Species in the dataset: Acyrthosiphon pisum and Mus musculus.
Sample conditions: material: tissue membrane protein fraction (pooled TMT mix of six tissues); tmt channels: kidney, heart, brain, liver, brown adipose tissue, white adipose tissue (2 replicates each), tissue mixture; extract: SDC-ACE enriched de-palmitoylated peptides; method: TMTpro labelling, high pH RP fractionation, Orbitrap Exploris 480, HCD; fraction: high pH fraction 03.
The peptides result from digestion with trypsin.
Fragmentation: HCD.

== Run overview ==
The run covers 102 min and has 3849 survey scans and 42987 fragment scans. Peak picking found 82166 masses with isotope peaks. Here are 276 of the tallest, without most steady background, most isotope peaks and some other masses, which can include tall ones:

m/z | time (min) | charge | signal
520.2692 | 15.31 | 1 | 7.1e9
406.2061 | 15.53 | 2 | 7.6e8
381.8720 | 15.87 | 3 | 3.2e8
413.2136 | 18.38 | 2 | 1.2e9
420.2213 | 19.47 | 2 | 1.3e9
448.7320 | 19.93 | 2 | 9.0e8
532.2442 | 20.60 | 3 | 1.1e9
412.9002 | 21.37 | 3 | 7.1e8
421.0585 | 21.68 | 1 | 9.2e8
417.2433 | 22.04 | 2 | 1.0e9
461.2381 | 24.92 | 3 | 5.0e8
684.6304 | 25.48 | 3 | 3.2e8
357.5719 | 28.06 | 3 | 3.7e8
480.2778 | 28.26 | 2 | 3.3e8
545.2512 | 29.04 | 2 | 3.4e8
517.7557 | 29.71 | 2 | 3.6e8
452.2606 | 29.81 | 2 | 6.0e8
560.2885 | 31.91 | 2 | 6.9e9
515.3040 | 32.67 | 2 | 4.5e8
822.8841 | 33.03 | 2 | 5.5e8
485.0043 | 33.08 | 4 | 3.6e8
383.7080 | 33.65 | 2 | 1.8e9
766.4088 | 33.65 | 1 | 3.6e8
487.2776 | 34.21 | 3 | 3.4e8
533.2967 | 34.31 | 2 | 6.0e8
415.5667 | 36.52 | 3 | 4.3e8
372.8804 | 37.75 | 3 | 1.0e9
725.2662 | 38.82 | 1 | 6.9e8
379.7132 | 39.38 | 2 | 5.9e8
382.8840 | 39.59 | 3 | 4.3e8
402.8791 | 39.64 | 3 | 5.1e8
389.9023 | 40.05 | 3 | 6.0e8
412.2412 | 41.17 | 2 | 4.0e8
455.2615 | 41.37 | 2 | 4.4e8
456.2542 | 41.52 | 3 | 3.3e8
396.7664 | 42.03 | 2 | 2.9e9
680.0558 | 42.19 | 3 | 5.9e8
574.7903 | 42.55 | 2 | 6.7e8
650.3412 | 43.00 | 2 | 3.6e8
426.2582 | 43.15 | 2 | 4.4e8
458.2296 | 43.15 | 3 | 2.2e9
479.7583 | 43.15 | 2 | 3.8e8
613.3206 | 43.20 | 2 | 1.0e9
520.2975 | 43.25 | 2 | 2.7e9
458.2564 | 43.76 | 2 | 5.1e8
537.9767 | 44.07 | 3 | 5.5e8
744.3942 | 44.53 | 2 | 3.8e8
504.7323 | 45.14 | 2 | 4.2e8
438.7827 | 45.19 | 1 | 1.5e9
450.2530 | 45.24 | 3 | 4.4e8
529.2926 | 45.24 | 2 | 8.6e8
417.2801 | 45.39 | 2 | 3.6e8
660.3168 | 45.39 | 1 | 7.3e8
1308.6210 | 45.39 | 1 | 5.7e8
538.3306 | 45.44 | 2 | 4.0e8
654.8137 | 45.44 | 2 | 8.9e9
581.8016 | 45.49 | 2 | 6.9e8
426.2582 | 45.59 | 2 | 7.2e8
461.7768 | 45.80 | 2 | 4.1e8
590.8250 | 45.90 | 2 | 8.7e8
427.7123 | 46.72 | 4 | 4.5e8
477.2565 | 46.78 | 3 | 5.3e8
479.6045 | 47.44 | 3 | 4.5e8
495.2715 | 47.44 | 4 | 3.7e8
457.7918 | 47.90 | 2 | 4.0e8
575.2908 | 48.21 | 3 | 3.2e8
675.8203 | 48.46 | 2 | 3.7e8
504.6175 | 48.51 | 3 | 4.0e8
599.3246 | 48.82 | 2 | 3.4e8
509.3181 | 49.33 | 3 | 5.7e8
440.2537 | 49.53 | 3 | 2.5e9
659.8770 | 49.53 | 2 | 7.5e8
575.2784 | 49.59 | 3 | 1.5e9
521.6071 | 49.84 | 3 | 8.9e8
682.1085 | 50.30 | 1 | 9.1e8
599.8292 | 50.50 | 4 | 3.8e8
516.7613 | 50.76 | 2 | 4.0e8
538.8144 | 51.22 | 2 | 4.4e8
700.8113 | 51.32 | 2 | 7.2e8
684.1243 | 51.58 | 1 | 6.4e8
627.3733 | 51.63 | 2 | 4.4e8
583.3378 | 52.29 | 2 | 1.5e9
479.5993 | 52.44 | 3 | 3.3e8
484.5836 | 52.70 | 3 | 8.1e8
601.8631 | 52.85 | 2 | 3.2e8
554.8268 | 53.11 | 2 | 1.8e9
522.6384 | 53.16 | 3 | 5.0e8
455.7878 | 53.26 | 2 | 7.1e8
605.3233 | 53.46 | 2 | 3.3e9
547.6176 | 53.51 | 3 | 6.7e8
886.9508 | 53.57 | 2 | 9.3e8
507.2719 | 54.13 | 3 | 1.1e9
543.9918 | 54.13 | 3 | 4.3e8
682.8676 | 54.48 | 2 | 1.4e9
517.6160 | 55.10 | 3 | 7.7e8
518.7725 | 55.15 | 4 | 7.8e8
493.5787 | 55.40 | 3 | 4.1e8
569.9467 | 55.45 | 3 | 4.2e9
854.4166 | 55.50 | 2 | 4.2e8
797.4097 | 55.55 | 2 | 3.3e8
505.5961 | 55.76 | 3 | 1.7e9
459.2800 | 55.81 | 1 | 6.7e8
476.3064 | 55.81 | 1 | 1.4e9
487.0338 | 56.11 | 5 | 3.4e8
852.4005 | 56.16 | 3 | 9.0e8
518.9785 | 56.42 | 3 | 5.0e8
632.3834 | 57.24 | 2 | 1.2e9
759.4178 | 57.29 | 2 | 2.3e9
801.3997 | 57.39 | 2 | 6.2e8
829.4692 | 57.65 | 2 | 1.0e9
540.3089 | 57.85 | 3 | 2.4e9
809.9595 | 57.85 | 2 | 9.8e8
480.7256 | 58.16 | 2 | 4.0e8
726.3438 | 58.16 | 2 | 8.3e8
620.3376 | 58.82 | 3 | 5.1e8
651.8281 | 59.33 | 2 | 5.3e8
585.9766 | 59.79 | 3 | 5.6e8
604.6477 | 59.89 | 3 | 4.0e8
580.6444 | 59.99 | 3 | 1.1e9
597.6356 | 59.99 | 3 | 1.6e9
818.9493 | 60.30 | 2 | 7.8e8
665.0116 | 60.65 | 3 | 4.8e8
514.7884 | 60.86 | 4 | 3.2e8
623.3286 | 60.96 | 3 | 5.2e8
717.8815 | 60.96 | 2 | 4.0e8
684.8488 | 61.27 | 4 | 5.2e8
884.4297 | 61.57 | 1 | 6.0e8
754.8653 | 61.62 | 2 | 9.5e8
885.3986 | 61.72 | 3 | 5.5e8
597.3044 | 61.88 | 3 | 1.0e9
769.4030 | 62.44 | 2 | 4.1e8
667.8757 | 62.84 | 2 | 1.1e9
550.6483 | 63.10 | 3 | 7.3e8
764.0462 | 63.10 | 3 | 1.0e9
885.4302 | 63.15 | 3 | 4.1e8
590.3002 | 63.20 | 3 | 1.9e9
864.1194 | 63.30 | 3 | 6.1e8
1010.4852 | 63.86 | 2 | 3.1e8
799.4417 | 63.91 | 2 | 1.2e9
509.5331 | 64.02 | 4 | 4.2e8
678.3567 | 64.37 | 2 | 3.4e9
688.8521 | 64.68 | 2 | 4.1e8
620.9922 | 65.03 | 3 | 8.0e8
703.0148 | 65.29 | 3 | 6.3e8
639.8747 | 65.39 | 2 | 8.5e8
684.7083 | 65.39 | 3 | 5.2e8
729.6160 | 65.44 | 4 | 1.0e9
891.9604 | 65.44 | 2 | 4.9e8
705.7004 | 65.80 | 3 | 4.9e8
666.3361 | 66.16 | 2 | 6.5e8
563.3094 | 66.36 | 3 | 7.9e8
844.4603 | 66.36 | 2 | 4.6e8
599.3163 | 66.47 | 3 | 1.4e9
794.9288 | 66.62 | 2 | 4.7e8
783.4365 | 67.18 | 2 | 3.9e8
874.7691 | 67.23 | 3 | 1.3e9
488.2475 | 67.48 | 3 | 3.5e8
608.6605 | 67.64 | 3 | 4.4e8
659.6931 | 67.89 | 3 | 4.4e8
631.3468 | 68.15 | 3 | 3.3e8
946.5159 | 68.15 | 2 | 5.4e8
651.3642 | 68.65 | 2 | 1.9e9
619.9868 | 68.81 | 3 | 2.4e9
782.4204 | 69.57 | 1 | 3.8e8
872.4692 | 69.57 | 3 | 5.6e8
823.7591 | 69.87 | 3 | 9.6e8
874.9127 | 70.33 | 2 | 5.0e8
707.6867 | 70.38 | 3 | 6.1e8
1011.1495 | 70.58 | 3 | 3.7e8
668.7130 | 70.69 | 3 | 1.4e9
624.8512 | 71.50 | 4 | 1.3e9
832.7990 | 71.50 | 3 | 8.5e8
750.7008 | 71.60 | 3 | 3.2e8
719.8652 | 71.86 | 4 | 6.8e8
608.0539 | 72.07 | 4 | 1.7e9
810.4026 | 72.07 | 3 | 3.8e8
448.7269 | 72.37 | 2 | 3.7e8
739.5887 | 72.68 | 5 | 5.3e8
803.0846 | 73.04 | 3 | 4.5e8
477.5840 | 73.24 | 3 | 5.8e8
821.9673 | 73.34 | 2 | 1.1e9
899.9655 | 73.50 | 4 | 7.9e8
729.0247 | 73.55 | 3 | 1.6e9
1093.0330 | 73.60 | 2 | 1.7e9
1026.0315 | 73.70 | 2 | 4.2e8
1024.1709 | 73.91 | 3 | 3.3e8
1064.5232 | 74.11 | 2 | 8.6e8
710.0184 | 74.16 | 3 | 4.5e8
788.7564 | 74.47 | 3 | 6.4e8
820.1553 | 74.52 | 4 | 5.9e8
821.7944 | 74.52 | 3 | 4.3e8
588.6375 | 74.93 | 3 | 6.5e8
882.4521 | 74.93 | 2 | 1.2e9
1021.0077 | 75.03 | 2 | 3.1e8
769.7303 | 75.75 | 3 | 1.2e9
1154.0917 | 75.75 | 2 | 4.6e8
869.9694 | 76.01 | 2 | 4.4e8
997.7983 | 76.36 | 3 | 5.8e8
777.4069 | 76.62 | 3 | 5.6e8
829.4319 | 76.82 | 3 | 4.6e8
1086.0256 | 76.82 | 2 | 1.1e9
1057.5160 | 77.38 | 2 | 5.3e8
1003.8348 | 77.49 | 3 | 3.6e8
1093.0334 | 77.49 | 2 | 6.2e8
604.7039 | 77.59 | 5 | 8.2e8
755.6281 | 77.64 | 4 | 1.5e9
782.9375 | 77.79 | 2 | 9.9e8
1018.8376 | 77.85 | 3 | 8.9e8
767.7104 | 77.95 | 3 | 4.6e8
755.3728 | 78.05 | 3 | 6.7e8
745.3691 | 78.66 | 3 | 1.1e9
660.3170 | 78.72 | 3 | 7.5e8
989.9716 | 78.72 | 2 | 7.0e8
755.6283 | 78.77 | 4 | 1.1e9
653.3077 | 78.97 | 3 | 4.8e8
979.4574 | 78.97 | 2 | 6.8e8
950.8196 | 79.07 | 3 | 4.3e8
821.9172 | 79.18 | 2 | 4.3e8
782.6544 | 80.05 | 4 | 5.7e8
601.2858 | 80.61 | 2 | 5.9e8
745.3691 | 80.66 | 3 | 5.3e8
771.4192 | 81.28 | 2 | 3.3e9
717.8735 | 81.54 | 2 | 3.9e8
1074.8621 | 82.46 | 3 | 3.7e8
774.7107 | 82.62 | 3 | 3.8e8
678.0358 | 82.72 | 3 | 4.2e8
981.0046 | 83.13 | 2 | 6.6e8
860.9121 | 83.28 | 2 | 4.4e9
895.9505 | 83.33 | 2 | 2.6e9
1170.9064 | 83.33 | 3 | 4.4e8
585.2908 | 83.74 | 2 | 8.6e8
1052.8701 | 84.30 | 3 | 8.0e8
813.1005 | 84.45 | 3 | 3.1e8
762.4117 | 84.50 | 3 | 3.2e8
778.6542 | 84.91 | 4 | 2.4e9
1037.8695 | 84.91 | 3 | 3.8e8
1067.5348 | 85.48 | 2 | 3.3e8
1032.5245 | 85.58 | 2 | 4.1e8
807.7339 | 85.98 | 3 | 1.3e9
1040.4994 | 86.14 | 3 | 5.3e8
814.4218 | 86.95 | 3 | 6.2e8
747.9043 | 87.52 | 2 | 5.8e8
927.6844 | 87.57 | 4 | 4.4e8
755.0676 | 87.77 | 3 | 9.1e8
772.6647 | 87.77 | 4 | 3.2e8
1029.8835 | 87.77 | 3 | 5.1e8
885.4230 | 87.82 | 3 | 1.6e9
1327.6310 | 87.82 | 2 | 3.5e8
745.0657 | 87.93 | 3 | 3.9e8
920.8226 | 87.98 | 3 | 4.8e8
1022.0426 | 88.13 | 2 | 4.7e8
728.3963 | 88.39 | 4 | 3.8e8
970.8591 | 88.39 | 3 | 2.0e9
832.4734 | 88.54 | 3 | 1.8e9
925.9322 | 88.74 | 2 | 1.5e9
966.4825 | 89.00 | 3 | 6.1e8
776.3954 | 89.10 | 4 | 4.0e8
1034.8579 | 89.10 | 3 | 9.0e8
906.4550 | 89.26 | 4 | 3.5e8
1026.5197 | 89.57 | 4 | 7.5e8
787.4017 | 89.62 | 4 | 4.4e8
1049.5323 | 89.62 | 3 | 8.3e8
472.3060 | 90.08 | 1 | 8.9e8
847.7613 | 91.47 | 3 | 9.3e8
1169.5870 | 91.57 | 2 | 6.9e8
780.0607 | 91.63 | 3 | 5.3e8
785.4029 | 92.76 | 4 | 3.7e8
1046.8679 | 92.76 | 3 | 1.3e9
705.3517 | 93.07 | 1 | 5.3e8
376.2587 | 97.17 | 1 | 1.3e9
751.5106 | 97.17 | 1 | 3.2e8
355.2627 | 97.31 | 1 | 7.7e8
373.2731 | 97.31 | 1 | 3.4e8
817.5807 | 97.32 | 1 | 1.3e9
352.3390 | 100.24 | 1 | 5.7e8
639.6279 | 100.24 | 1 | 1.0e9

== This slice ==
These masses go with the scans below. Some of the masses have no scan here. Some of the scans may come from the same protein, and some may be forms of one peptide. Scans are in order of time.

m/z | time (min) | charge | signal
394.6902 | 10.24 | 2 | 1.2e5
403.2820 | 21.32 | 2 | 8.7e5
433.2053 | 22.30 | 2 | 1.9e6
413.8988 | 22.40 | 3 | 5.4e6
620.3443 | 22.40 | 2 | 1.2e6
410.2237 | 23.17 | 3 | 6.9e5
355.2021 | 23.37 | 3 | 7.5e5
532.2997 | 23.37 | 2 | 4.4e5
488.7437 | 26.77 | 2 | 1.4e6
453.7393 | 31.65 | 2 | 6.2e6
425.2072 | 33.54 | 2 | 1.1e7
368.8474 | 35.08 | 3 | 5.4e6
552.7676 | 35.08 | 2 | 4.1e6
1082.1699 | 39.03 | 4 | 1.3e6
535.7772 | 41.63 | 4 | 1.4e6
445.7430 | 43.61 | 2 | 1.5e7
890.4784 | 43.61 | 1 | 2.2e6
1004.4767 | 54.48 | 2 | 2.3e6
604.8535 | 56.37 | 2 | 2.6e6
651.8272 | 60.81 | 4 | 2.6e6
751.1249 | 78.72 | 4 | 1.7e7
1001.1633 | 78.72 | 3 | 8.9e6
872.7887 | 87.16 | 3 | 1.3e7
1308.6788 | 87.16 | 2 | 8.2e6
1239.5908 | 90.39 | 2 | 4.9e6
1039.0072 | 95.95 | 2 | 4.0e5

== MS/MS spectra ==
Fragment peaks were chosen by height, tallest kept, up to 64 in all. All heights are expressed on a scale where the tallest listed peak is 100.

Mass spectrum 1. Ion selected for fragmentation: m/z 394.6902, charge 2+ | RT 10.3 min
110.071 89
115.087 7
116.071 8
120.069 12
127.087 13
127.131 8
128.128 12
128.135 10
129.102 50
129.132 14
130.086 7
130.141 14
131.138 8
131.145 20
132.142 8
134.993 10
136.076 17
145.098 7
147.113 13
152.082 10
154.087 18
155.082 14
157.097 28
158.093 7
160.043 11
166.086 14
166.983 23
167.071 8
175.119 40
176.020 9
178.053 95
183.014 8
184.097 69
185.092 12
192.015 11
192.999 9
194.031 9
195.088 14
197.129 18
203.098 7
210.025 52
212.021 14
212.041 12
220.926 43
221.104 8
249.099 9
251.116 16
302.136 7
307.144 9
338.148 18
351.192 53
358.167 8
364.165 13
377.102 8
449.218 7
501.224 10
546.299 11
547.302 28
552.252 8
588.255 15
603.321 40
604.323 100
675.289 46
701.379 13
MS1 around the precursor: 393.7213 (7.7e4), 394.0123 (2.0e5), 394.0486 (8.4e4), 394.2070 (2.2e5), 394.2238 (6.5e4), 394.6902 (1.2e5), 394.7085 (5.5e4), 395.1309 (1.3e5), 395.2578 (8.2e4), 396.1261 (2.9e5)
Ions assigned: none
Ranking: not identified

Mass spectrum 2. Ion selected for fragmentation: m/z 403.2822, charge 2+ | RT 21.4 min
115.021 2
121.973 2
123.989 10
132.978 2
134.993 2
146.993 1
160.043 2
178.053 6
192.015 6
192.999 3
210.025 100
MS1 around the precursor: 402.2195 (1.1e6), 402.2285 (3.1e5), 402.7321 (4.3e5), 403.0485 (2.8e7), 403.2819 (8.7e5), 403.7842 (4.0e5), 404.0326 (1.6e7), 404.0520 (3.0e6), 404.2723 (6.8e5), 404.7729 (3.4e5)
Ions assigned: none
Ranking: no peptide assigned

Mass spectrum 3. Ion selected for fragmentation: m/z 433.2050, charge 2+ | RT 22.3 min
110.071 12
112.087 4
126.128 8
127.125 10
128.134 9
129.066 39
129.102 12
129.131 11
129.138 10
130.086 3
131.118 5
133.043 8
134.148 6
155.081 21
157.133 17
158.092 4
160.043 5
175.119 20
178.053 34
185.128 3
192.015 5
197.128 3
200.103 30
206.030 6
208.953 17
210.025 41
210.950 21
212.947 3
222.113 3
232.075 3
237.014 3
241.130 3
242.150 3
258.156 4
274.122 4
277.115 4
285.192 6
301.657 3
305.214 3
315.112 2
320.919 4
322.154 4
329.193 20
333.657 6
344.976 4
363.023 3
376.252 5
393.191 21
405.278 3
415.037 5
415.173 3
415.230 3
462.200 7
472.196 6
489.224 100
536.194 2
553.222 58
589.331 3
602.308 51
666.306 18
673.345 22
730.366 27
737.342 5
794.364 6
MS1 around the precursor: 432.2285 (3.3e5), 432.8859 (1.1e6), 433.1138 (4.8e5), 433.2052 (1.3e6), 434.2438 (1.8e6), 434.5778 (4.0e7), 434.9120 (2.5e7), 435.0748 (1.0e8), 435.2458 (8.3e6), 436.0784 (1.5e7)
Ions assigned:
112.087 immonium R-NH3
129.066 b2
133.043 immonium C(cam)
158.092 y1-NH3
175.119 y1
200.103 b3
242.150 internal-GAL
258.156 y2-CH4SO
277.115 y4^2
301.657 y5-CH4SO^2
322.154 y2
329.193 y3-CH4SO
333.657 y5^2
393.191 y3
489.224 y4-CH4SO
536.194 y4-NH3
553.222 y4
602.308 y5-CH4SO
666.306 y5
673.345 y6-CH4SO
730.366 y7-CH4SO
737.342 y6
794.364 y7
Ranking: {"AGALC[Carbamidomethyl]AM[Oxidation]R": "almost certain"}
From: HEAT repeat-containing protein 5B (Heatr5b, Q8C547)

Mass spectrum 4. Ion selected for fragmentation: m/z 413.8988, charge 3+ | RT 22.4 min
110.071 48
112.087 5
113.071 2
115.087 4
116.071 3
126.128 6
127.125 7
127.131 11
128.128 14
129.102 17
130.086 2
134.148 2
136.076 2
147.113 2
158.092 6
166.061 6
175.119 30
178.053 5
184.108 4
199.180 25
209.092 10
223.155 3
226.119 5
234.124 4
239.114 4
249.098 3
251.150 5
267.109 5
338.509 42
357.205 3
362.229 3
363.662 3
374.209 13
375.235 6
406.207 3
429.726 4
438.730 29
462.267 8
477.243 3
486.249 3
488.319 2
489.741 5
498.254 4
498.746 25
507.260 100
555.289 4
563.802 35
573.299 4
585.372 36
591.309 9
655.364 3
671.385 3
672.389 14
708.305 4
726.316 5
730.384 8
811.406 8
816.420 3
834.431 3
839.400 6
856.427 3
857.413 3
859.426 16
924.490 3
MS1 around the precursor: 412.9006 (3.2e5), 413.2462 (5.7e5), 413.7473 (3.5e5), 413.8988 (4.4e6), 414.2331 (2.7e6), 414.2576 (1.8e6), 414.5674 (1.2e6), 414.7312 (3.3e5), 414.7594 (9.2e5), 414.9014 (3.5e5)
Ions assigned:
110.071 immonium H
112.087 immonium R-NH3
158.092 y1-NH3
175.119 y1
199.180 a2
223.155 internal-IH-CO
239.114 internal-HE-CO
249.098 internal-HE-H2O
251.150 internal-IH
267.109 internal-HE
338.509 y8^3
374.209 y6^2
375.235 y3
429.726 y7-H2O^2
438.730 y7^2
462.267 y4
498.254 y8-H2O^2
498.746 y8-NH3^2
507.260 y8^2
555.289 y9-NH3^2
563.802 y9^2
573.299 y5-H2O
591.309 y5
730.384 y6-NH3
859.426 y7-NH3
Ranking: {"LIHERESSIR": "almost certain"}
From: Syntaxin-7 (Stx7, O70439)

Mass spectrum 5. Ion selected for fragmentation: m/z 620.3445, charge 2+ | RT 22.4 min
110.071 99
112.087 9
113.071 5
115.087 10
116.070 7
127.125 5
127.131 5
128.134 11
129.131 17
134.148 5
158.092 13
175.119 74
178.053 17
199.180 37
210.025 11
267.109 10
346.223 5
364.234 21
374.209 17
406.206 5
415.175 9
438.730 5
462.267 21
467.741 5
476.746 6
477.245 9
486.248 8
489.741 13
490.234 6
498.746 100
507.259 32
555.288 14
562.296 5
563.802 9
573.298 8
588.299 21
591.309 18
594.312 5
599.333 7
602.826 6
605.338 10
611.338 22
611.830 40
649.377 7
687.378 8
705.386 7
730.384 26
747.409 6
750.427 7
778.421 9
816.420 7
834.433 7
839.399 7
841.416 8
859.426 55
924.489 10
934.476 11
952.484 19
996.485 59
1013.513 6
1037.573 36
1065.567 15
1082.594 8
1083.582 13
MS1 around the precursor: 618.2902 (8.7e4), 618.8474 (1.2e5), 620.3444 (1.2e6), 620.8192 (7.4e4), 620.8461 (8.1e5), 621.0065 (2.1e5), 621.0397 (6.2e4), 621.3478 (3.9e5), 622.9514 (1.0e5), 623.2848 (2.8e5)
Same neutral mass as scan 4, at another charge and at about the same time. Recurring here: that scan's y1, y4, y5, y6^2, y7^2, y8^2 and y9^2.
Ions assigned:
110.071 immonium H
112.087 immonium R-NH3
158.092 y1-NH3
175.119 y1
199.180 a2
267.109 internal-HE
346.223 b3-H2O
364.234 b3
374.209 y6^2
438.730 y7^2
462.267 y4
467.741 b8-H2O^2
476.746 b8^2
498.746 y8-NH3^2
507.259 y8^2
555.288 y9-NH3^2
563.802 y9^2
573.298 y5-H2O
591.309 y5
611.338 precursor-H2O^2
611.830 precursor-NH3^2
649.377 b5
730.384 y6-NH3
747.409 y6
750.427 a6
778.421 b6
859.426 y7-NH3
924.489 a8
934.476 b8-H2O
952.484 b8
996.485 y8-NH3
1013.513 y8
1037.573 a9
1065.567 b9
Ranking: {"LIHERESSIR": "almost certain"}
From: Syntaxin-7 (Stx7, O70439)

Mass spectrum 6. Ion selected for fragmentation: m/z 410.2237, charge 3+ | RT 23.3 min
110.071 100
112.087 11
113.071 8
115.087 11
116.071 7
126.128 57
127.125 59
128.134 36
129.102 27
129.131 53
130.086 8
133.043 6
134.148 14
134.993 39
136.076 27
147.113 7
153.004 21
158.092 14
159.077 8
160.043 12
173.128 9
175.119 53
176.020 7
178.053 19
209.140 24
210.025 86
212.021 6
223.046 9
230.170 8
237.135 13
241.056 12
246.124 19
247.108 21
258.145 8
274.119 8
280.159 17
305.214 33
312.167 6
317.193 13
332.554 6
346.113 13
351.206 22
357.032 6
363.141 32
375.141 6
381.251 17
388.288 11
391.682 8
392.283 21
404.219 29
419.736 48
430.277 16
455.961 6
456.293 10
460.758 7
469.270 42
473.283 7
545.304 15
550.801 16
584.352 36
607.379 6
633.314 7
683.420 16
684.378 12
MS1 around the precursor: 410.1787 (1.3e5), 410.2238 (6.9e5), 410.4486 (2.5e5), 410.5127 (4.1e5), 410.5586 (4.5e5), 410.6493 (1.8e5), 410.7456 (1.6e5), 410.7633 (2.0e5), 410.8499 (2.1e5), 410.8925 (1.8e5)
Ions assigned:
110.071 immonium H
112.087 immonium R-NH3
136.076 immonium Y
158.092 y1-NH3
175.119 y1
274.119 b2-H2O
280.159 y7^3
317.193 y3
351.206 y6^2
391.682 b6-NH3^2
404.219 precursor-H2O^3
419.736 y7^2
430.277 y4
460.758 y8-NH3^2
469.270 y8^2
545.304 y5
550.801 y9^2
684.378 y6-NH3
Ranking: {"QYVHRDLAAR": "almost certain"}
From: Tyrosine-protein kinase JAK1 (Jak1, P52332)

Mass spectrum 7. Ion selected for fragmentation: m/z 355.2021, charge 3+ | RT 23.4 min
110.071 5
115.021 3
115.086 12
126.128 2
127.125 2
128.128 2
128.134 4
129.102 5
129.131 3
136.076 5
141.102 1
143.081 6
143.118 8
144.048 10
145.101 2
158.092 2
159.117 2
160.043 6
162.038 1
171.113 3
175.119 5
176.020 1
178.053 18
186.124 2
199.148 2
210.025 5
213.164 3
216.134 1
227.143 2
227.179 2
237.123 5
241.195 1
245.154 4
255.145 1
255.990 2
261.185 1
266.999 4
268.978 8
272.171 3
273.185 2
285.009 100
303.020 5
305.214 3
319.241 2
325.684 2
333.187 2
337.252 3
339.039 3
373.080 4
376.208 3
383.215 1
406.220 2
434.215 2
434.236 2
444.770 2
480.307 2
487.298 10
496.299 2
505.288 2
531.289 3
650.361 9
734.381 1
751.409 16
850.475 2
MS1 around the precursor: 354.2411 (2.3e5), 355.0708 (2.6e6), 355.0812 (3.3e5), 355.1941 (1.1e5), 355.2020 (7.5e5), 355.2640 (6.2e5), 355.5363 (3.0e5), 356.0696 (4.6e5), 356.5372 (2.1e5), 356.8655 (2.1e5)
Ions assigned:
115.086 a2
136.076 immonium Y
143.081 b2
158.092 y1-NH3
175.119 y1
186.124 a3
255.145 y2-NH3
272.171 y2
325.684 y5^2
376.208 y6^2
487.298 y4
650.361 y5
734.381 y6-NH3
751.409 y6
850.475 y7
Ranking: {"AAAVTYSKPR": "almost certain"}
From: ATP synthase F(0) complex subunit g, mitochondrial (Atp5mg, Q9CPQ8)

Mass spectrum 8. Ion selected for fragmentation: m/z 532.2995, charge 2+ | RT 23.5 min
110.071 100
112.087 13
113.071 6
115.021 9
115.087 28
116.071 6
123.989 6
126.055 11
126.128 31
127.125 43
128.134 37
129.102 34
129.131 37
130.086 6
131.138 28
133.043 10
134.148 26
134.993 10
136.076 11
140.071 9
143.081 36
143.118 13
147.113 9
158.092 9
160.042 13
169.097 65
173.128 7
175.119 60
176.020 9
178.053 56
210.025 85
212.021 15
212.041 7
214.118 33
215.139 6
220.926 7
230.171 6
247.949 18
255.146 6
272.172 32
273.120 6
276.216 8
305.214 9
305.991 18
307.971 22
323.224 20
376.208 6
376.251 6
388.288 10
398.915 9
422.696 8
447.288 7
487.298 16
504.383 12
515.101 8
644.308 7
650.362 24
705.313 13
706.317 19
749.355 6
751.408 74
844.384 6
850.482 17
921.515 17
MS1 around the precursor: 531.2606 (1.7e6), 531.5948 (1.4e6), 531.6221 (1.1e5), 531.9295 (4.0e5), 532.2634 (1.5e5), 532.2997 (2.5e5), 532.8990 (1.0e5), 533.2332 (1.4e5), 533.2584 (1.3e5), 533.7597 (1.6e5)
The same neutral mass as scan 7, at another charge and at about the same time. Recurring here: scan 7's b2, y1, y2, y4, y5, y6, y6^2 and y7.
Ions assigned:
112.087 immonium R-NH3
115.087 a2
136.076 immonium Y
143.081 b2
158.092 y1-NH3
175.119 y1
214.118 b3
255.146 y2-NH3
272.172 y2
376.208 y6^2
487.298 y4
650.362 y5
751.408 y6
850.482 y7
921.515 y8
Ranking: {"AAAVTYSKPR": "almost certain"}
From: ATP synthase F(0) complex subunit g, mitochondrial (Atp5mg, Q9CPQ8)

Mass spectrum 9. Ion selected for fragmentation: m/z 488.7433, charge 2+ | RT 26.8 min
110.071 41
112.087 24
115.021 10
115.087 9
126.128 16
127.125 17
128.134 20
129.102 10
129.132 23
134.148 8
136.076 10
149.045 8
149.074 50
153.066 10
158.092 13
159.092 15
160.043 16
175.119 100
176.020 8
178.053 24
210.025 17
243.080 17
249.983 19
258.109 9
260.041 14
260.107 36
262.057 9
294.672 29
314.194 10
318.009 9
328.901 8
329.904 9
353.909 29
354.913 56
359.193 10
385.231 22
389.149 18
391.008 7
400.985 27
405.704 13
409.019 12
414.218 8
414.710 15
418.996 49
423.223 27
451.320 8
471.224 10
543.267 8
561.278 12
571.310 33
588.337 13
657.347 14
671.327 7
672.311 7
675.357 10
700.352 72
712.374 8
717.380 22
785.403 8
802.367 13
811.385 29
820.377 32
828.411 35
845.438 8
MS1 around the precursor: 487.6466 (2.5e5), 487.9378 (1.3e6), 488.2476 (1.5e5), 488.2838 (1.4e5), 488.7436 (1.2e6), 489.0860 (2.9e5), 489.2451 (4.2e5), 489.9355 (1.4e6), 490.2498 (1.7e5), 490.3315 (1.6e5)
Ions assigned:
112.087 immonium R-NH3
158.092 y1-NH3
159.092 immonium W
175.119 y1
243.080 b2-NH3
258.109 internal-QE
260.107 b2
294.672 y4^2
314.194 y2-NH3
359.193 y5^2
385.231 y3-NH3
389.149 b3
414.218 y6-H2O^2
414.710 y6-NH3^2
423.223 y6^2
543.267 internal-EWAR
571.310 y4-NH3
588.337 y4
700.352 y5-NH3
717.380 y5
802.367 b6
828.411 y6-NH3
845.438 y6
Ranking: {"MQEWARR": "highly likely"}
From: NADH dehydrogenase [ubiquinone] 1 beta subcomplex subunit 11, mitochondrial (Ndufb11, O09111)

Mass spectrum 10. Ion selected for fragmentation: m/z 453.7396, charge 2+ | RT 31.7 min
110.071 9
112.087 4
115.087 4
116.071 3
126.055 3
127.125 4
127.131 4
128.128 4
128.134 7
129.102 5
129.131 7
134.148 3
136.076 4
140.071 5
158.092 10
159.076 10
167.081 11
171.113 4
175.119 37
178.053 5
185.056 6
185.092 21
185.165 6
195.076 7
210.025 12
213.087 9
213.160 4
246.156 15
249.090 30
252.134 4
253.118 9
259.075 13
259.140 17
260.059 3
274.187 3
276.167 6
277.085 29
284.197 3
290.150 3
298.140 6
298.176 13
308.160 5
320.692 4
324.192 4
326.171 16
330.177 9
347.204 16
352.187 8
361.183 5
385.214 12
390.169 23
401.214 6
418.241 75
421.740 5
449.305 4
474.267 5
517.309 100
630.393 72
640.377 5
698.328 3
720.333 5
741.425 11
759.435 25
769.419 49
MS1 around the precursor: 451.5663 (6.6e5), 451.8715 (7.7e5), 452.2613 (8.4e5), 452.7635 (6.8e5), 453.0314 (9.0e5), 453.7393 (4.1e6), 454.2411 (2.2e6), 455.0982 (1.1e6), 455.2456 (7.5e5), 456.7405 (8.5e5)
Ions assigned:
112.087 immonium R-NH3
158.092 y1-NH3
171.113 internal-VA
175.119 y1
185.165 internal-LV-CO
213.087 b2-CH4SO
213.160 internal-LV
249.090 a2
259.075 b2-H2O
259.140 y2-NH3
276.167 y2
277.085 b2
284.197 internal-LVA
326.171 b3-CH4SO
330.177 y3-NH3
347.204 y3
390.169 b3
401.214 y4-NH3
418.241 y4
421.740 precursor-CH4SO^2
517.309 y5
630.393 y6
741.425 y7-H2O
759.435 y7
Ranking: {"M[Oxidation]ELVAATR": "almost certain"}
From: Protein tweety homolog 1 (Ttyh1, Q9D3A9)

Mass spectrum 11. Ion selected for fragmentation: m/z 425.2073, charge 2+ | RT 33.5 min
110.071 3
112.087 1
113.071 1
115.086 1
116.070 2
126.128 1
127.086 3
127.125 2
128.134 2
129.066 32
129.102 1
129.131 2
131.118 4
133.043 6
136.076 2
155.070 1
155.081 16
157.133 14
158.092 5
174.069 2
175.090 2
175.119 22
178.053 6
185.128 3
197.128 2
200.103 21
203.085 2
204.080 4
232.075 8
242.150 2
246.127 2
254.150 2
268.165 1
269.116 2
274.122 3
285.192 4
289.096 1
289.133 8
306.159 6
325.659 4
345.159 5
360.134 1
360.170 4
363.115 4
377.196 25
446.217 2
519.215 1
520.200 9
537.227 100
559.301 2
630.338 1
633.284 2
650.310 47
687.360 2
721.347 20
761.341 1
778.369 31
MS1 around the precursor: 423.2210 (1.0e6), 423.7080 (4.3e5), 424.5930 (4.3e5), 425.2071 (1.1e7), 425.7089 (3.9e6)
Relative to scan 3, this peptide measures about 16.00 Da lighter. Recurring here: scan 3's b2, b3 and y1. Shifted by that mass, divided by the ion's charge: scan 3's y2 to 306.159, y3 to 377.196, y4 to 537.227, y4^2 to 269.116, y5 to 650.310.
Ions assigned:
112.087 immonium R-NH3
129.066 b2
133.043 immonium C(cam)
157.133 internal-AL-CO
158.092 y1-NH3
175.090 internal-AM-CO
175.119 y1
185.128 internal-AL
200.103 b3
203.085 internal-AM
204.080 internal-C[Carbamidomethyl]A-CO
232.075 internal-C[Carbamidomethyl]A
242.150 internal-GAL
246.127 internal-LC[Carbamidomethyl]-CO
269.116 y4^2
274.122 internal-LC[Carbamidomethyl]
289.133 y2-NH3
306.159 y2
325.659 y5^2
345.159 internal-ALC[Carbamidomethyl]
360.170 y3-NH3
363.115 internal-C[Carbamidomethyl]AM
377.196 y3
519.215 y4-H2O
520.200 y4-NH3
537.227 y4
633.284 y5-NH3
650.310 y5
721.347 y6
761.341 y7-NH3
778.369 y7
Ranking: {"AGALC[Carbamidomethyl]AMR": "almost certain"}
From: HEAT repeat-containing protein 5B (Heatr5b, Q8C547)

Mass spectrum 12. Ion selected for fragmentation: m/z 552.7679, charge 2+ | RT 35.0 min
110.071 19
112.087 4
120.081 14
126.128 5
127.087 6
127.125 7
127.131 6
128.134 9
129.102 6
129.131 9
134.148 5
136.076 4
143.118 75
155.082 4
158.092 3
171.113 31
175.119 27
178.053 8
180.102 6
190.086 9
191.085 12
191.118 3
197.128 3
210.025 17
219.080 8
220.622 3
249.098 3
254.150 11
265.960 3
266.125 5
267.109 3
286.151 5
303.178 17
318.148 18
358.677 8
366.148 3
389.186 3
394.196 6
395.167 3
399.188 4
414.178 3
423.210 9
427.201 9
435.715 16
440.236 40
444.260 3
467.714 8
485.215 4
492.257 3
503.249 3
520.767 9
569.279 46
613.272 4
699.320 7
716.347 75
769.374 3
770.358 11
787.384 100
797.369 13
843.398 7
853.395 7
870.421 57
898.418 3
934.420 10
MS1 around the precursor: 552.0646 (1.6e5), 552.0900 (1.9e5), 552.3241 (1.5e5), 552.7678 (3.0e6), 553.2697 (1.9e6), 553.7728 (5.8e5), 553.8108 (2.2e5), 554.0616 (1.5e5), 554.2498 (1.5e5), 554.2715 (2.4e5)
Ions assigned:
110.071 immonium H
112.087 immonium R-NH3
120.081 immonium F
143.118 a2
158.092 y1-NH3
171.113 b2
175.119 y1
191.085 internal-M[Oxidation]A-CO
219.080 internal-M[Oxidation]A
249.098 internal-EH-H2O
254.150 b3-CH4SO
266.125 internal-HQ
267.109 internal-EH
286.151 y2-NH3
303.178 y2
318.148 b3
358.677 y5^2
366.148 internal-M[Oxidation]AF
389.186 b4
394.196 y6^2
395.167 internal-EHQ
414.178 internal-FEH
423.210 y3-NH3
435.715 y7-CH4SO^2
440.236 y3
467.714 y7^2
485.215 internal-AFEH
520.767 precursor-CH4SO^2
569.279 y4
699.320 y5-NH3
716.347 y5
769.374 y6-H2O
770.358 y6-NH3
787.384 y6
870.421 y7-CH4SO
934.420 y7
Ranking: {"GLM[Oxidation]AFEHQR": "almost certain"}
From: Neutral alpha-glucosidase AB (Ganab, Q8BHN3)

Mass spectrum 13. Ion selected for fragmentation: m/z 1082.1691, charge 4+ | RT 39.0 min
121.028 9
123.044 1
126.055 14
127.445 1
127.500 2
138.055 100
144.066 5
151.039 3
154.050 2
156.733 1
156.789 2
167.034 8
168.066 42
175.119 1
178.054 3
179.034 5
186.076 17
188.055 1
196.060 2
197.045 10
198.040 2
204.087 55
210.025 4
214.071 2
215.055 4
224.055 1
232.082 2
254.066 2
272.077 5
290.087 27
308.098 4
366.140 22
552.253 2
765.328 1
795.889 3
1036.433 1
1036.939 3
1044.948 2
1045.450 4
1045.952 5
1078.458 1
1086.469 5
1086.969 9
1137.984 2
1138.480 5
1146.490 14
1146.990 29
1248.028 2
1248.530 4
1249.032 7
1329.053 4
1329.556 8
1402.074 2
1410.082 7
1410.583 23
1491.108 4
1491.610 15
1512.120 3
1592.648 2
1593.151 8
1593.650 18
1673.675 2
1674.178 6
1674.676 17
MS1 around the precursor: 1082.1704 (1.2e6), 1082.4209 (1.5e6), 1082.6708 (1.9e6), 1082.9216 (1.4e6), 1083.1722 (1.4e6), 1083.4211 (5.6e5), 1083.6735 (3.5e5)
Ions assigned: none
Ranking: no reliable match

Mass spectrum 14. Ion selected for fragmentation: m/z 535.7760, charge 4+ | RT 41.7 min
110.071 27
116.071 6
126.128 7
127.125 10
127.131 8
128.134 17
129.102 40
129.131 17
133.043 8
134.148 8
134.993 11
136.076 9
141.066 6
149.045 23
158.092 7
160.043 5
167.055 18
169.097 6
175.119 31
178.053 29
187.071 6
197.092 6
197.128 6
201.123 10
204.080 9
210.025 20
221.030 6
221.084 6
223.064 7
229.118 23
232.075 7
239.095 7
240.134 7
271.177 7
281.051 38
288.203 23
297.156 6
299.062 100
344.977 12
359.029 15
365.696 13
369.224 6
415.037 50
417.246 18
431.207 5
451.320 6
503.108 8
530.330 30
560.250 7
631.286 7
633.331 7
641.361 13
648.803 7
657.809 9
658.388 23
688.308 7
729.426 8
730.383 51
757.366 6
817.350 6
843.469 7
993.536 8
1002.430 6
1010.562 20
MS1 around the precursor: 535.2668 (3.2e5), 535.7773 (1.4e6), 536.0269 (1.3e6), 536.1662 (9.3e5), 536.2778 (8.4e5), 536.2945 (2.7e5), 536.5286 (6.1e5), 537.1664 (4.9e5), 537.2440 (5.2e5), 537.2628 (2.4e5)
Ions assigned:
133.043 a1
158.092 y1-NH3
175.119 y1
204.080 a2
232.075 b2
271.177 y2-NH3
288.203 y2
297.156 internal-PAQ
417.246 y3
431.207 b4
530.330 y4
560.250 b5
631.286 b6
641.361 y5-NH3
648.803 b13-H2O^2
657.809 b13^2
658.388 y5
688.308 b7
729.426 y6
817.350 b8
993.536 y9-NH3
1002.430 b10
1010.562 y9
Ranking: {"C[Carbamidomethyl]AKAEAGEGQKPSPAQLELR": "almost certain"}
From: Pyridoxal kinase (Pdxk, Q8K183)

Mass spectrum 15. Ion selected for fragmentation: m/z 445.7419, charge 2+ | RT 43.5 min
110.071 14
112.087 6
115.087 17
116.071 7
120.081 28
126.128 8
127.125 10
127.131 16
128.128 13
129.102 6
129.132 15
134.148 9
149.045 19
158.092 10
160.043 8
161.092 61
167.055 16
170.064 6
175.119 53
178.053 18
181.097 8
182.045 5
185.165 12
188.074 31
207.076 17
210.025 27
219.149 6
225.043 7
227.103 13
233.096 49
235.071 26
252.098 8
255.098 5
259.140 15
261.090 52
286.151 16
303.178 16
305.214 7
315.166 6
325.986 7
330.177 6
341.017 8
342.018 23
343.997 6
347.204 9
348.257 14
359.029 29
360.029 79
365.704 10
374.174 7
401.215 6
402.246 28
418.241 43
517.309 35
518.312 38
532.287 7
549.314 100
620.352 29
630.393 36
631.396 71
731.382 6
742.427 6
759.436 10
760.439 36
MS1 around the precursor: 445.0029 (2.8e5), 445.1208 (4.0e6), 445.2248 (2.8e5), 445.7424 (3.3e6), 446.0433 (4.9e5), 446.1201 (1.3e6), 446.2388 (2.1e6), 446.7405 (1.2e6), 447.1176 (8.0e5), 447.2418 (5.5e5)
Against scan 10, this peptide measures about 16.00 Da lighter. Recurring here: scan 10's y1, y3, y4, y5, y6 and y7. Moved by the same mass: that scan's b2 to 261.090, b3 to 374.174.
Ions assigned:
112.087 immonium R-NH3
158.092 y1-NH3
175.119 y1
233.096 a2
259.140 y2-NH3
261.090 b2
330.177 y3-NH3
347.204 y3
374.174 b3
401.215 y4-NH3
418.241 y4
517.309 y5
630.393 y6
759.436 y7
Ranking: {"MELVAATR": "almost certain"}
From: Protein tweety homolog 1 (Ttyh1, Q9D3A9)

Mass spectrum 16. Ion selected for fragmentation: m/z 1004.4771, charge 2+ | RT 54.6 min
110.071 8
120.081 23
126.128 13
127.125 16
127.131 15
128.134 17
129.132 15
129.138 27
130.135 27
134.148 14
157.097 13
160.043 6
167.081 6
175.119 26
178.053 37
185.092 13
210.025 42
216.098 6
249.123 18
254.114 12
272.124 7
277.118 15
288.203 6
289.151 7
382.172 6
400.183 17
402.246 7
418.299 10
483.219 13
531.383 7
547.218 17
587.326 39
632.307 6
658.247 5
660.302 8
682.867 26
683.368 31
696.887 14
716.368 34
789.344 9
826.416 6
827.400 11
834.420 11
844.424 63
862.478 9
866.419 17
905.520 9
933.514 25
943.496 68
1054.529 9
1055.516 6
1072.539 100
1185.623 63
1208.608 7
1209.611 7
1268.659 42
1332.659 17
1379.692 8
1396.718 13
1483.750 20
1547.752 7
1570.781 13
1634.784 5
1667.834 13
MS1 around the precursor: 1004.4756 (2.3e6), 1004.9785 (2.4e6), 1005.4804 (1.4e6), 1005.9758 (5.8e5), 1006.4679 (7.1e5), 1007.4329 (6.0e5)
Ions assigned:
120.081 immonium F
157.097 internal-PS-CO
167.081 internal-PS-H2O
175.119 y1
185.092 internal-PS
216.098 internal-SQ
249.123 a2
254.114 internal-PSS-H2O
272.124 internal-PSS
277.118 b2
288.203 y2
400.183 internal-PSSQ
402.246 y3
547.218 internal-PSSQM[Oxidation]
587.326 y5
660.302 internal-PSSQM[Oxidation]I
716.368 y6
826.416 y7-H2O
827.400 y7-NH3
834.420 y15-CH4SO^2
844.424 y7
866.419 y15^2
943.496 y8
1054.529 y9-H2O
1055.516 y9-NH3
1072.539 y9
1185.623 y10
1268.659 y11-CH4SO
1332.659 y11
1396.718 y12-CH4SO
1483.750 y13-CH4SO
1547.752 y13
1570.781 y14-CH4SO
1634.784 y14
1667.834 y15-CH4SO
Ranking: {"FEPSSQM[Oxidation]IEVQEGQNLR": "almost certain"}
From: BOS complex subunit NOMO1 (Nomo1, Q6GQT9)

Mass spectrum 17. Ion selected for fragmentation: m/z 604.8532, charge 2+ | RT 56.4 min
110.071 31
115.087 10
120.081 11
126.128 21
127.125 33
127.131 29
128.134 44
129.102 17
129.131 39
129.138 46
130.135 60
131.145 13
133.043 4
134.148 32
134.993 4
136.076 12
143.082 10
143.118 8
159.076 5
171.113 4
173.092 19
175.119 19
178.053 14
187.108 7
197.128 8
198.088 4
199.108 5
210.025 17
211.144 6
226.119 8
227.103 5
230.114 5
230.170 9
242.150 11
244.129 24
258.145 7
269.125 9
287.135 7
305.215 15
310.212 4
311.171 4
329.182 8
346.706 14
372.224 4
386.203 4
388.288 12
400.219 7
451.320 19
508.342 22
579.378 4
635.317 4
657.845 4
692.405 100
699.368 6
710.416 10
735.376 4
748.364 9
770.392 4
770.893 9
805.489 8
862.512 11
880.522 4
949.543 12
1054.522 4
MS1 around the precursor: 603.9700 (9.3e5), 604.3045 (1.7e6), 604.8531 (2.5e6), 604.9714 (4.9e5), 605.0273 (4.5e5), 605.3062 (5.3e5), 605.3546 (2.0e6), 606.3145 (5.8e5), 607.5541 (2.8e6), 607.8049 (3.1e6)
Ions assigned: none
Ranking: unidentified

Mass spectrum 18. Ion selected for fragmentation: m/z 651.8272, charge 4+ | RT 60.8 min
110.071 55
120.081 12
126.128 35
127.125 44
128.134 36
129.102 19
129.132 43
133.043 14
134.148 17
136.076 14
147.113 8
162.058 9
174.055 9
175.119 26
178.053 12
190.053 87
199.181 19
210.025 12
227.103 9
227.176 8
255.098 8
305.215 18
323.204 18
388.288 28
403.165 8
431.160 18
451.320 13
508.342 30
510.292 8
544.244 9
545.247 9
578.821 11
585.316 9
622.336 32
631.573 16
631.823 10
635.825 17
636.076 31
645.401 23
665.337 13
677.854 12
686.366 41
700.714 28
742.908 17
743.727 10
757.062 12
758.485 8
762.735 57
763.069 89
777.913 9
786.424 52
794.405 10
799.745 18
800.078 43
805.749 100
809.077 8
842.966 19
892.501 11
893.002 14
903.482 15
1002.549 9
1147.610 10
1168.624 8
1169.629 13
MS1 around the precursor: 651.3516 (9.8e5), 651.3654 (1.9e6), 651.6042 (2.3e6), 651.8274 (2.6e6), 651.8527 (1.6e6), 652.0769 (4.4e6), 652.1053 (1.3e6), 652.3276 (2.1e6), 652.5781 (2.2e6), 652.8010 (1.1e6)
Ions assigned:
110.071 immonium H
133.043 immonium C(cam)
136.076 immonium Y
162.058 a1
175.119 y1
190.053 b1
255.098 b2-CH4SO
510.292 y9^2
545.247 internal-EC[Carbamidomethyl]RV
578.821 y10^2
622.336 y11^2
635.825 precursor-CH4SO^4
636.076 precursor-CH4SO^4+i
665.337 y6
677.854 y12-NH3^2
686.366 y12^2
700.714 y18^3
742.908 y13^2
743.727 y19^3
762.735 y20^3
763.069 y20^3+i
777.913 y14-NH3^2
786.424 y14^2
805.749 y21^3
842.966 y15^2
892.501 y16^2
893.002 y16^2+i
903.482 y8-NH3
1002.549 y9-NH3
Ranking: {"[Acetyl]-M[Oxidation]EGEC[Carbamidomethyl]RVLSIQSHVVRGYVGNR": "almost certain"}
From: Pyridoxal kinase (Pdxk, Q8K183)

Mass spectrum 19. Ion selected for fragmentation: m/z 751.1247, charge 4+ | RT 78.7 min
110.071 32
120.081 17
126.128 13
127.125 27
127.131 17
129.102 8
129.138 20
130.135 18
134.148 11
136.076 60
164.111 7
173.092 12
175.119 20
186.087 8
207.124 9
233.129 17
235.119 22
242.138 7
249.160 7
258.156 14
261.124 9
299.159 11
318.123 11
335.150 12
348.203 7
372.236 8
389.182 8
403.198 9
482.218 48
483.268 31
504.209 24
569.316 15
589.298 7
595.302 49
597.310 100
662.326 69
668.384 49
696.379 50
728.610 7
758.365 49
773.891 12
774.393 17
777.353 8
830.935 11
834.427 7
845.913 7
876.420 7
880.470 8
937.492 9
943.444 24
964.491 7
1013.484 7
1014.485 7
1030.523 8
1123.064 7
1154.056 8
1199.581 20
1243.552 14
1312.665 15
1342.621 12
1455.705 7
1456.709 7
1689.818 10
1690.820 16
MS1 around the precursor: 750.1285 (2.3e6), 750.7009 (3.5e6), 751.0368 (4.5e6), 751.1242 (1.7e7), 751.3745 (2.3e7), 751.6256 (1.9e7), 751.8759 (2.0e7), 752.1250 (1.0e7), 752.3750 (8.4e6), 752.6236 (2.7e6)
Ions assigned:
110.071 immonium H
120.081 immonium F
136.076 immonium Y
175.119 y1
186.087 internal-NA
207.124 internal-PH-CO
233.129 internal-PY-CO
235.119 internal-PH
242.138 b4^2
258.156 b2
261.124 internal-PY
299.159 b5^2
318.123 y2-NH3
335.150 y2
348.203 internal-LPH
389.182 internal-PYQ
482.218 y3
483.268 b4
504.209 internal-PYQD
569.316 a5
595.302 y4
597.310 b5
668.384 a6
696.379 b6
758.365 y5
773.891 b13^2
774.393 b13^2+i
943.444 y7
1014.485 y17-H2O^2
1199.581 b10
1243.552 y10
1312.665 b11
1342.621 y11
1455.705 y12
1456.709 y12+i
1689.818 y14
1690.820 y14+i
Ranking: {"RTPQNVPYQDLPHLVNADGQYLFC[Carbamidomethyl]R": "almost certain"}
From: Monoglyceride lipase (Mgll, O35678)

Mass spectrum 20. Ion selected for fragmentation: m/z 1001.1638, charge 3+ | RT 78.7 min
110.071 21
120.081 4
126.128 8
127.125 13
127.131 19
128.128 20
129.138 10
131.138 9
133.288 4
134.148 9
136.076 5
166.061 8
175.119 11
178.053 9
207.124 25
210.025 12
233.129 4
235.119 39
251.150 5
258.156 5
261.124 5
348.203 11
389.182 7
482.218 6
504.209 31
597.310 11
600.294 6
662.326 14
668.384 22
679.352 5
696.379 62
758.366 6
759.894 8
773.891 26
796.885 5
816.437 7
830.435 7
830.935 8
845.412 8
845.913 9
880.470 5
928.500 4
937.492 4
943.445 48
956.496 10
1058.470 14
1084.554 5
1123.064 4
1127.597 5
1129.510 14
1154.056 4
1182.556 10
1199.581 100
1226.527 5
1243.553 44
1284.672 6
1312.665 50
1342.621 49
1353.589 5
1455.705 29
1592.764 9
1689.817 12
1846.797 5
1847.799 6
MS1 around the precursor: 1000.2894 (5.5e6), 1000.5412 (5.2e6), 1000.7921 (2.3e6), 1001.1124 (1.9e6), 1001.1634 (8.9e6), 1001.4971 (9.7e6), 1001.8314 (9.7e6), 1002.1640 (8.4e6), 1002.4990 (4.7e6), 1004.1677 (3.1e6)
Same neutral mass as scan 19, in a different charge state and at about the same time. Recurring here: that scan's y1, y3, y5, y7, y10, y11, y12 and y14.
Ions assigned:
110.071 immonium H
120.081 immonium F
136.076 immonium Y
175.119 y1
207.124 internal-PH-CO
233.129 internal-PY-CO
235.119 internal-PH
251.150 internal-HL
258.156 b2
261.124 internal-PY
348.203 internal-LPH
389.182 internal-PYQ
482.218 y3
504.209 internal-PYQD
597.310 b5
600.294 b10^2
668.384 a6
679.352 b6-NH3
696.379 b6
758.366 y5
773.891 b13^2
796.885 y13^2
830.435 b14^2
830.935 b14^2+i
845.412 y14^2
845.913 y14^2+i
928.500 a8
943.445 y7
956.496 b8
1058.470 y8
1084.554 b9
1129.510 y9
1182.556 b10-NH3
1199.581 b10
1226.527 y10-NH3
1243.553 y10
1284.672 a11
1312.665 b11
1342.621 y11
1455.705 y12
1592.764 y13
1689.817 y14
Ranking: {"RTPQNVPYQDLPHLVNADGQYLFC[Carbamidomethyl]R": "almost certain"}
From: Monoglyceride lipase (Mgll, O35678)

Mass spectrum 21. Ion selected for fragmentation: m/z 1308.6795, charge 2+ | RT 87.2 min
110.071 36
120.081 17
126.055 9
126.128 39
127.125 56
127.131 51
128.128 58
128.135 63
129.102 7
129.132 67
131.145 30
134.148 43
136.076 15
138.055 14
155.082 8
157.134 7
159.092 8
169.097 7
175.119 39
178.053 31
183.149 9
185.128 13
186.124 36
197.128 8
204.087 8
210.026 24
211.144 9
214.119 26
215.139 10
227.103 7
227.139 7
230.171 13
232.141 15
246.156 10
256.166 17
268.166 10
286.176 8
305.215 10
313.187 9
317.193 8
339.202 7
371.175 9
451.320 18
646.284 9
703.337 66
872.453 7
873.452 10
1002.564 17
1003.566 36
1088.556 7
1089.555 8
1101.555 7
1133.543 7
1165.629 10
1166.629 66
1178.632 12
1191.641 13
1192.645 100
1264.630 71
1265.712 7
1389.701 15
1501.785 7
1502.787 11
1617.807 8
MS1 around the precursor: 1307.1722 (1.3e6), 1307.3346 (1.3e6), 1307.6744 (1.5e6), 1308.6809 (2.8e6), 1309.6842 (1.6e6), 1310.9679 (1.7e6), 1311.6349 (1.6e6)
Ions assigned:
120.081 immonium F
157.134 a2
175.119 y1
185.128 b2
246.156 y2
256.166 b3
317.193 y3
1088.556 y10
1089.555 y10+i
1501.785 y14
1502.787 y14+i
Ranking: {"LAALTPGFTGADISNVC[Carbamidomethyl]NEAALIAAR": "highly likely"}
From: Mitochondrial inner membrane m-AAA protease component AFG3L1 (Afg3l1, Q920A7)

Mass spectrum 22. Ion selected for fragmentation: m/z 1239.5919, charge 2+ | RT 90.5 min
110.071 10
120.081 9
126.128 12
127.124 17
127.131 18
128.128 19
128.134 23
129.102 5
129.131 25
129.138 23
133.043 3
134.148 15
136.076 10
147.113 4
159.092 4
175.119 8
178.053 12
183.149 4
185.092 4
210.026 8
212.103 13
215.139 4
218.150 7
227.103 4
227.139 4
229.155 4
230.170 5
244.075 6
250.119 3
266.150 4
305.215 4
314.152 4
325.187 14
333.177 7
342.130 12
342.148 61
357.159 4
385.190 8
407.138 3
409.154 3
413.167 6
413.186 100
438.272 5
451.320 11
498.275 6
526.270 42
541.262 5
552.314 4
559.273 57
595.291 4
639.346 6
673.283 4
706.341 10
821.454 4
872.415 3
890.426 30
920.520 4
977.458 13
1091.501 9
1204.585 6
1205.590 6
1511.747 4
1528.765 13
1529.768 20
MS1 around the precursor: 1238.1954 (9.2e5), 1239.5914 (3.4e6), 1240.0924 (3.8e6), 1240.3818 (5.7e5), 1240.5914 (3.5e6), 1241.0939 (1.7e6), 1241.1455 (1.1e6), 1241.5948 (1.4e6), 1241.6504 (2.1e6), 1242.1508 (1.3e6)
Ions assigned:
120.081 immonium F
129.102 y1-H2O
133.043 immonium C(cam)
136.076 immonium Y
147.113 y1
185.092 internal-SP
212.103 internal-PN
218.150 y2
227.103 internal-PE
314.152 a3
325.187 internal-PNL
333.177 y3
342.130 internal-PED
342.148 b3
385.190 a4
413.167 internal-PEDA
413.186 b4
438.272 internal-PNLL
498.275 a5
526.270 b5
541.262 y5-H2O
552.314 internal-PNLLN
559.273 y5
639.346 internal-PNLLNS
673.283 internal-PSFPED
706.341 y6
872.415 y8-H2O
890.426 y8
977.458 y9
1091.501 y10
1204.585 y11
1205.590 y11+i
1511.747 y14-NH3
1528.765 y14
1529.768 y14+i
Ranking: {"[Gln->pyro-Glu]-QVMALC[Carbamidomethyl]TYPNLLNSPSFPEDAK": "almost certain"}
From: Alanine aminotransferase 2 (Gpt2, Q8BGT5)

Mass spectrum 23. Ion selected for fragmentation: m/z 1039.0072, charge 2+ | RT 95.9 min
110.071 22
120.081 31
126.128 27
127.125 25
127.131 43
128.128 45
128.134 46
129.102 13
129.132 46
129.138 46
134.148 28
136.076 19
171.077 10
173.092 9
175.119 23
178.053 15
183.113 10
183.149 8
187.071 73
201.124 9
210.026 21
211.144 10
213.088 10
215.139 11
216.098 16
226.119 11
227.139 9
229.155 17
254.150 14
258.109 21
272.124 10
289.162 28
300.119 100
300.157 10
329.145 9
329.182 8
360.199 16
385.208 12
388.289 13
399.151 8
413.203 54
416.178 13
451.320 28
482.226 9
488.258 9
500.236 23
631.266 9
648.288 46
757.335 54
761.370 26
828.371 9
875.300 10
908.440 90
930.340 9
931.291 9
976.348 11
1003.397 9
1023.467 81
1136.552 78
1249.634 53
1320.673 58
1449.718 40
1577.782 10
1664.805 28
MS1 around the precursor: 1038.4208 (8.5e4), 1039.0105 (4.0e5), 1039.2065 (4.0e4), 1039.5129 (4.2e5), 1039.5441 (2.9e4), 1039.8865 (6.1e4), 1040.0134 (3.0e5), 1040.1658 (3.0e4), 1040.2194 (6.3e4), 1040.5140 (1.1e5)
Ions assigned:
120.081 immonium F
171.077 b2
175.119 y1
183.113 internal-LS-H2O
187.071 internal-GE
201.124 internal-LS
216.098 internal-SQ
258.109 internal-QE
272.124 a3
289.162 y3
300.119 b3
300.157 internal-GEL
329.145 internal-QEA
329.182 internal-LSQ
360.199 y4
385.208 a4
413.203 b4
416.178 internal-SQEA
482.226 b5-H2O
488.258 y5
500.236 b5
631.266 y6-NH3
648.288 y6
757.335 b7
761.370 y7
828.371 b8
908.440 y8
1023.467 y9
1136.552 y10
1249.634 y11
1320.673 y12
1449.718 y13
1577.782 y14
1664.805 y15
Ranking: {"[Acetyl]-AGELSQEALLDFLC[Carbamidomethyl]QAGGR": "almost certain"}
From: Ankyrin repeat domain-containing protein SOWAHB (Sowahb, Q8BZW2)

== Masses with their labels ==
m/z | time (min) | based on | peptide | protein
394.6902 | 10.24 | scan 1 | unknown | -
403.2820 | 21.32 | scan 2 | unknown | -
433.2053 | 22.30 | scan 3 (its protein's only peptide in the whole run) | AGALC[Carbamidomethyl]AM[Oxidation]R | Heatr5b (rests on one peptide)
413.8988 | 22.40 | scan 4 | LIHERESSIR | Stx7
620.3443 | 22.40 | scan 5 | LIHERESSIR | Stx7
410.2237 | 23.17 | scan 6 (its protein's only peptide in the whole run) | QYVHRDLAAR | Jak1 (rests on one peptide)
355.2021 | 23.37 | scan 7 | AAAVTYSKPR | Atp5mg
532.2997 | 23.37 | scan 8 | AAAVTYSKPR | Atp5mg
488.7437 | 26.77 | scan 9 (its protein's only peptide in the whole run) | MQEWARR | Ndufb11 (rests on one peptide)
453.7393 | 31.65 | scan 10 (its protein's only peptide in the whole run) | M[Oxidation]ELVAATR | Ttyh1 (rests on one peptide)
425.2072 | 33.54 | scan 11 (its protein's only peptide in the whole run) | AGALC[Carbamidomethyl]AMR | Heatr5b (rests on one peptide)
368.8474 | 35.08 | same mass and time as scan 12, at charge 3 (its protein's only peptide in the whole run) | GLM[Oxidation]AFEHQR | Ganab (rests on one peptide)
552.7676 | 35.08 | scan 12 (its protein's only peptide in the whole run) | GLM[Oxidation]AFEHQR | Ganab (rests on one peptide)
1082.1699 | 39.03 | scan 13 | unknown | -
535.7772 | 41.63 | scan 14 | C[Carbamidomethyl]AKAEAGEGQKPSPAQLELR | Pdxk
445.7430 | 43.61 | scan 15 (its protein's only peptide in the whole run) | MELVAATR | Ttyh1 (rests on one peptide)
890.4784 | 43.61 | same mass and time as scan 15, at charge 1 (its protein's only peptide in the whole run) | MELVAATR | Ttyh1 (rests on one peptide)
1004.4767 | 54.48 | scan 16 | FEPSSQM[Oxidation]IEVQEGQNLR | Nomo1
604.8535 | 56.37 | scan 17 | unknown | -
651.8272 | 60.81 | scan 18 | [Acetyl]-M[Oxidation]EGEC[Carbamidomethyl]RVLSIQSHVVRGYVGNR | Pdxk
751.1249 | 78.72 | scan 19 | RTPQNVPYQDLPHLVNADGQYLFC[Carbamidomethyl]R | Mgll
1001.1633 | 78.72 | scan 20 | RTPQNVPYQDLPHLVNADGQYLFC[Carbamidomethyl]R | Mgll
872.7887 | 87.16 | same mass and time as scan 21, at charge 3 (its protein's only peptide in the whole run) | LAALTPGFTGADISNVC[Carbamidomethyl]NEAALIAAR | Afg3l1 (rests on one peptide)
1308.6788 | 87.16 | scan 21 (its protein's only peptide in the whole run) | LAALTPGFTGADISNVC[Carbamidomethyl]NEAALIAAR | Afg3l1 (rests on one peptide)
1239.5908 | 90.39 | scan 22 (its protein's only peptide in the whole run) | [Gln->pyro-Glu]-QVMALC[Carbamidomethyl]TYPNLLNSPSFPEDAK | Gpt2 (rests on one peptide)
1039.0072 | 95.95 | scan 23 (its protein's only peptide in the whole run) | [Acetyl]-AGELSQEALLDFLC[Carbamidomethyl]QAGGR | Sowahb (rests on one peptide)

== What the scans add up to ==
- Scans 14 and 18: 2 peptides of Pyridoxal kinase (Pdxk, Q8K183). These scans cover residues 1-22 and 273-292 of its 312 residues.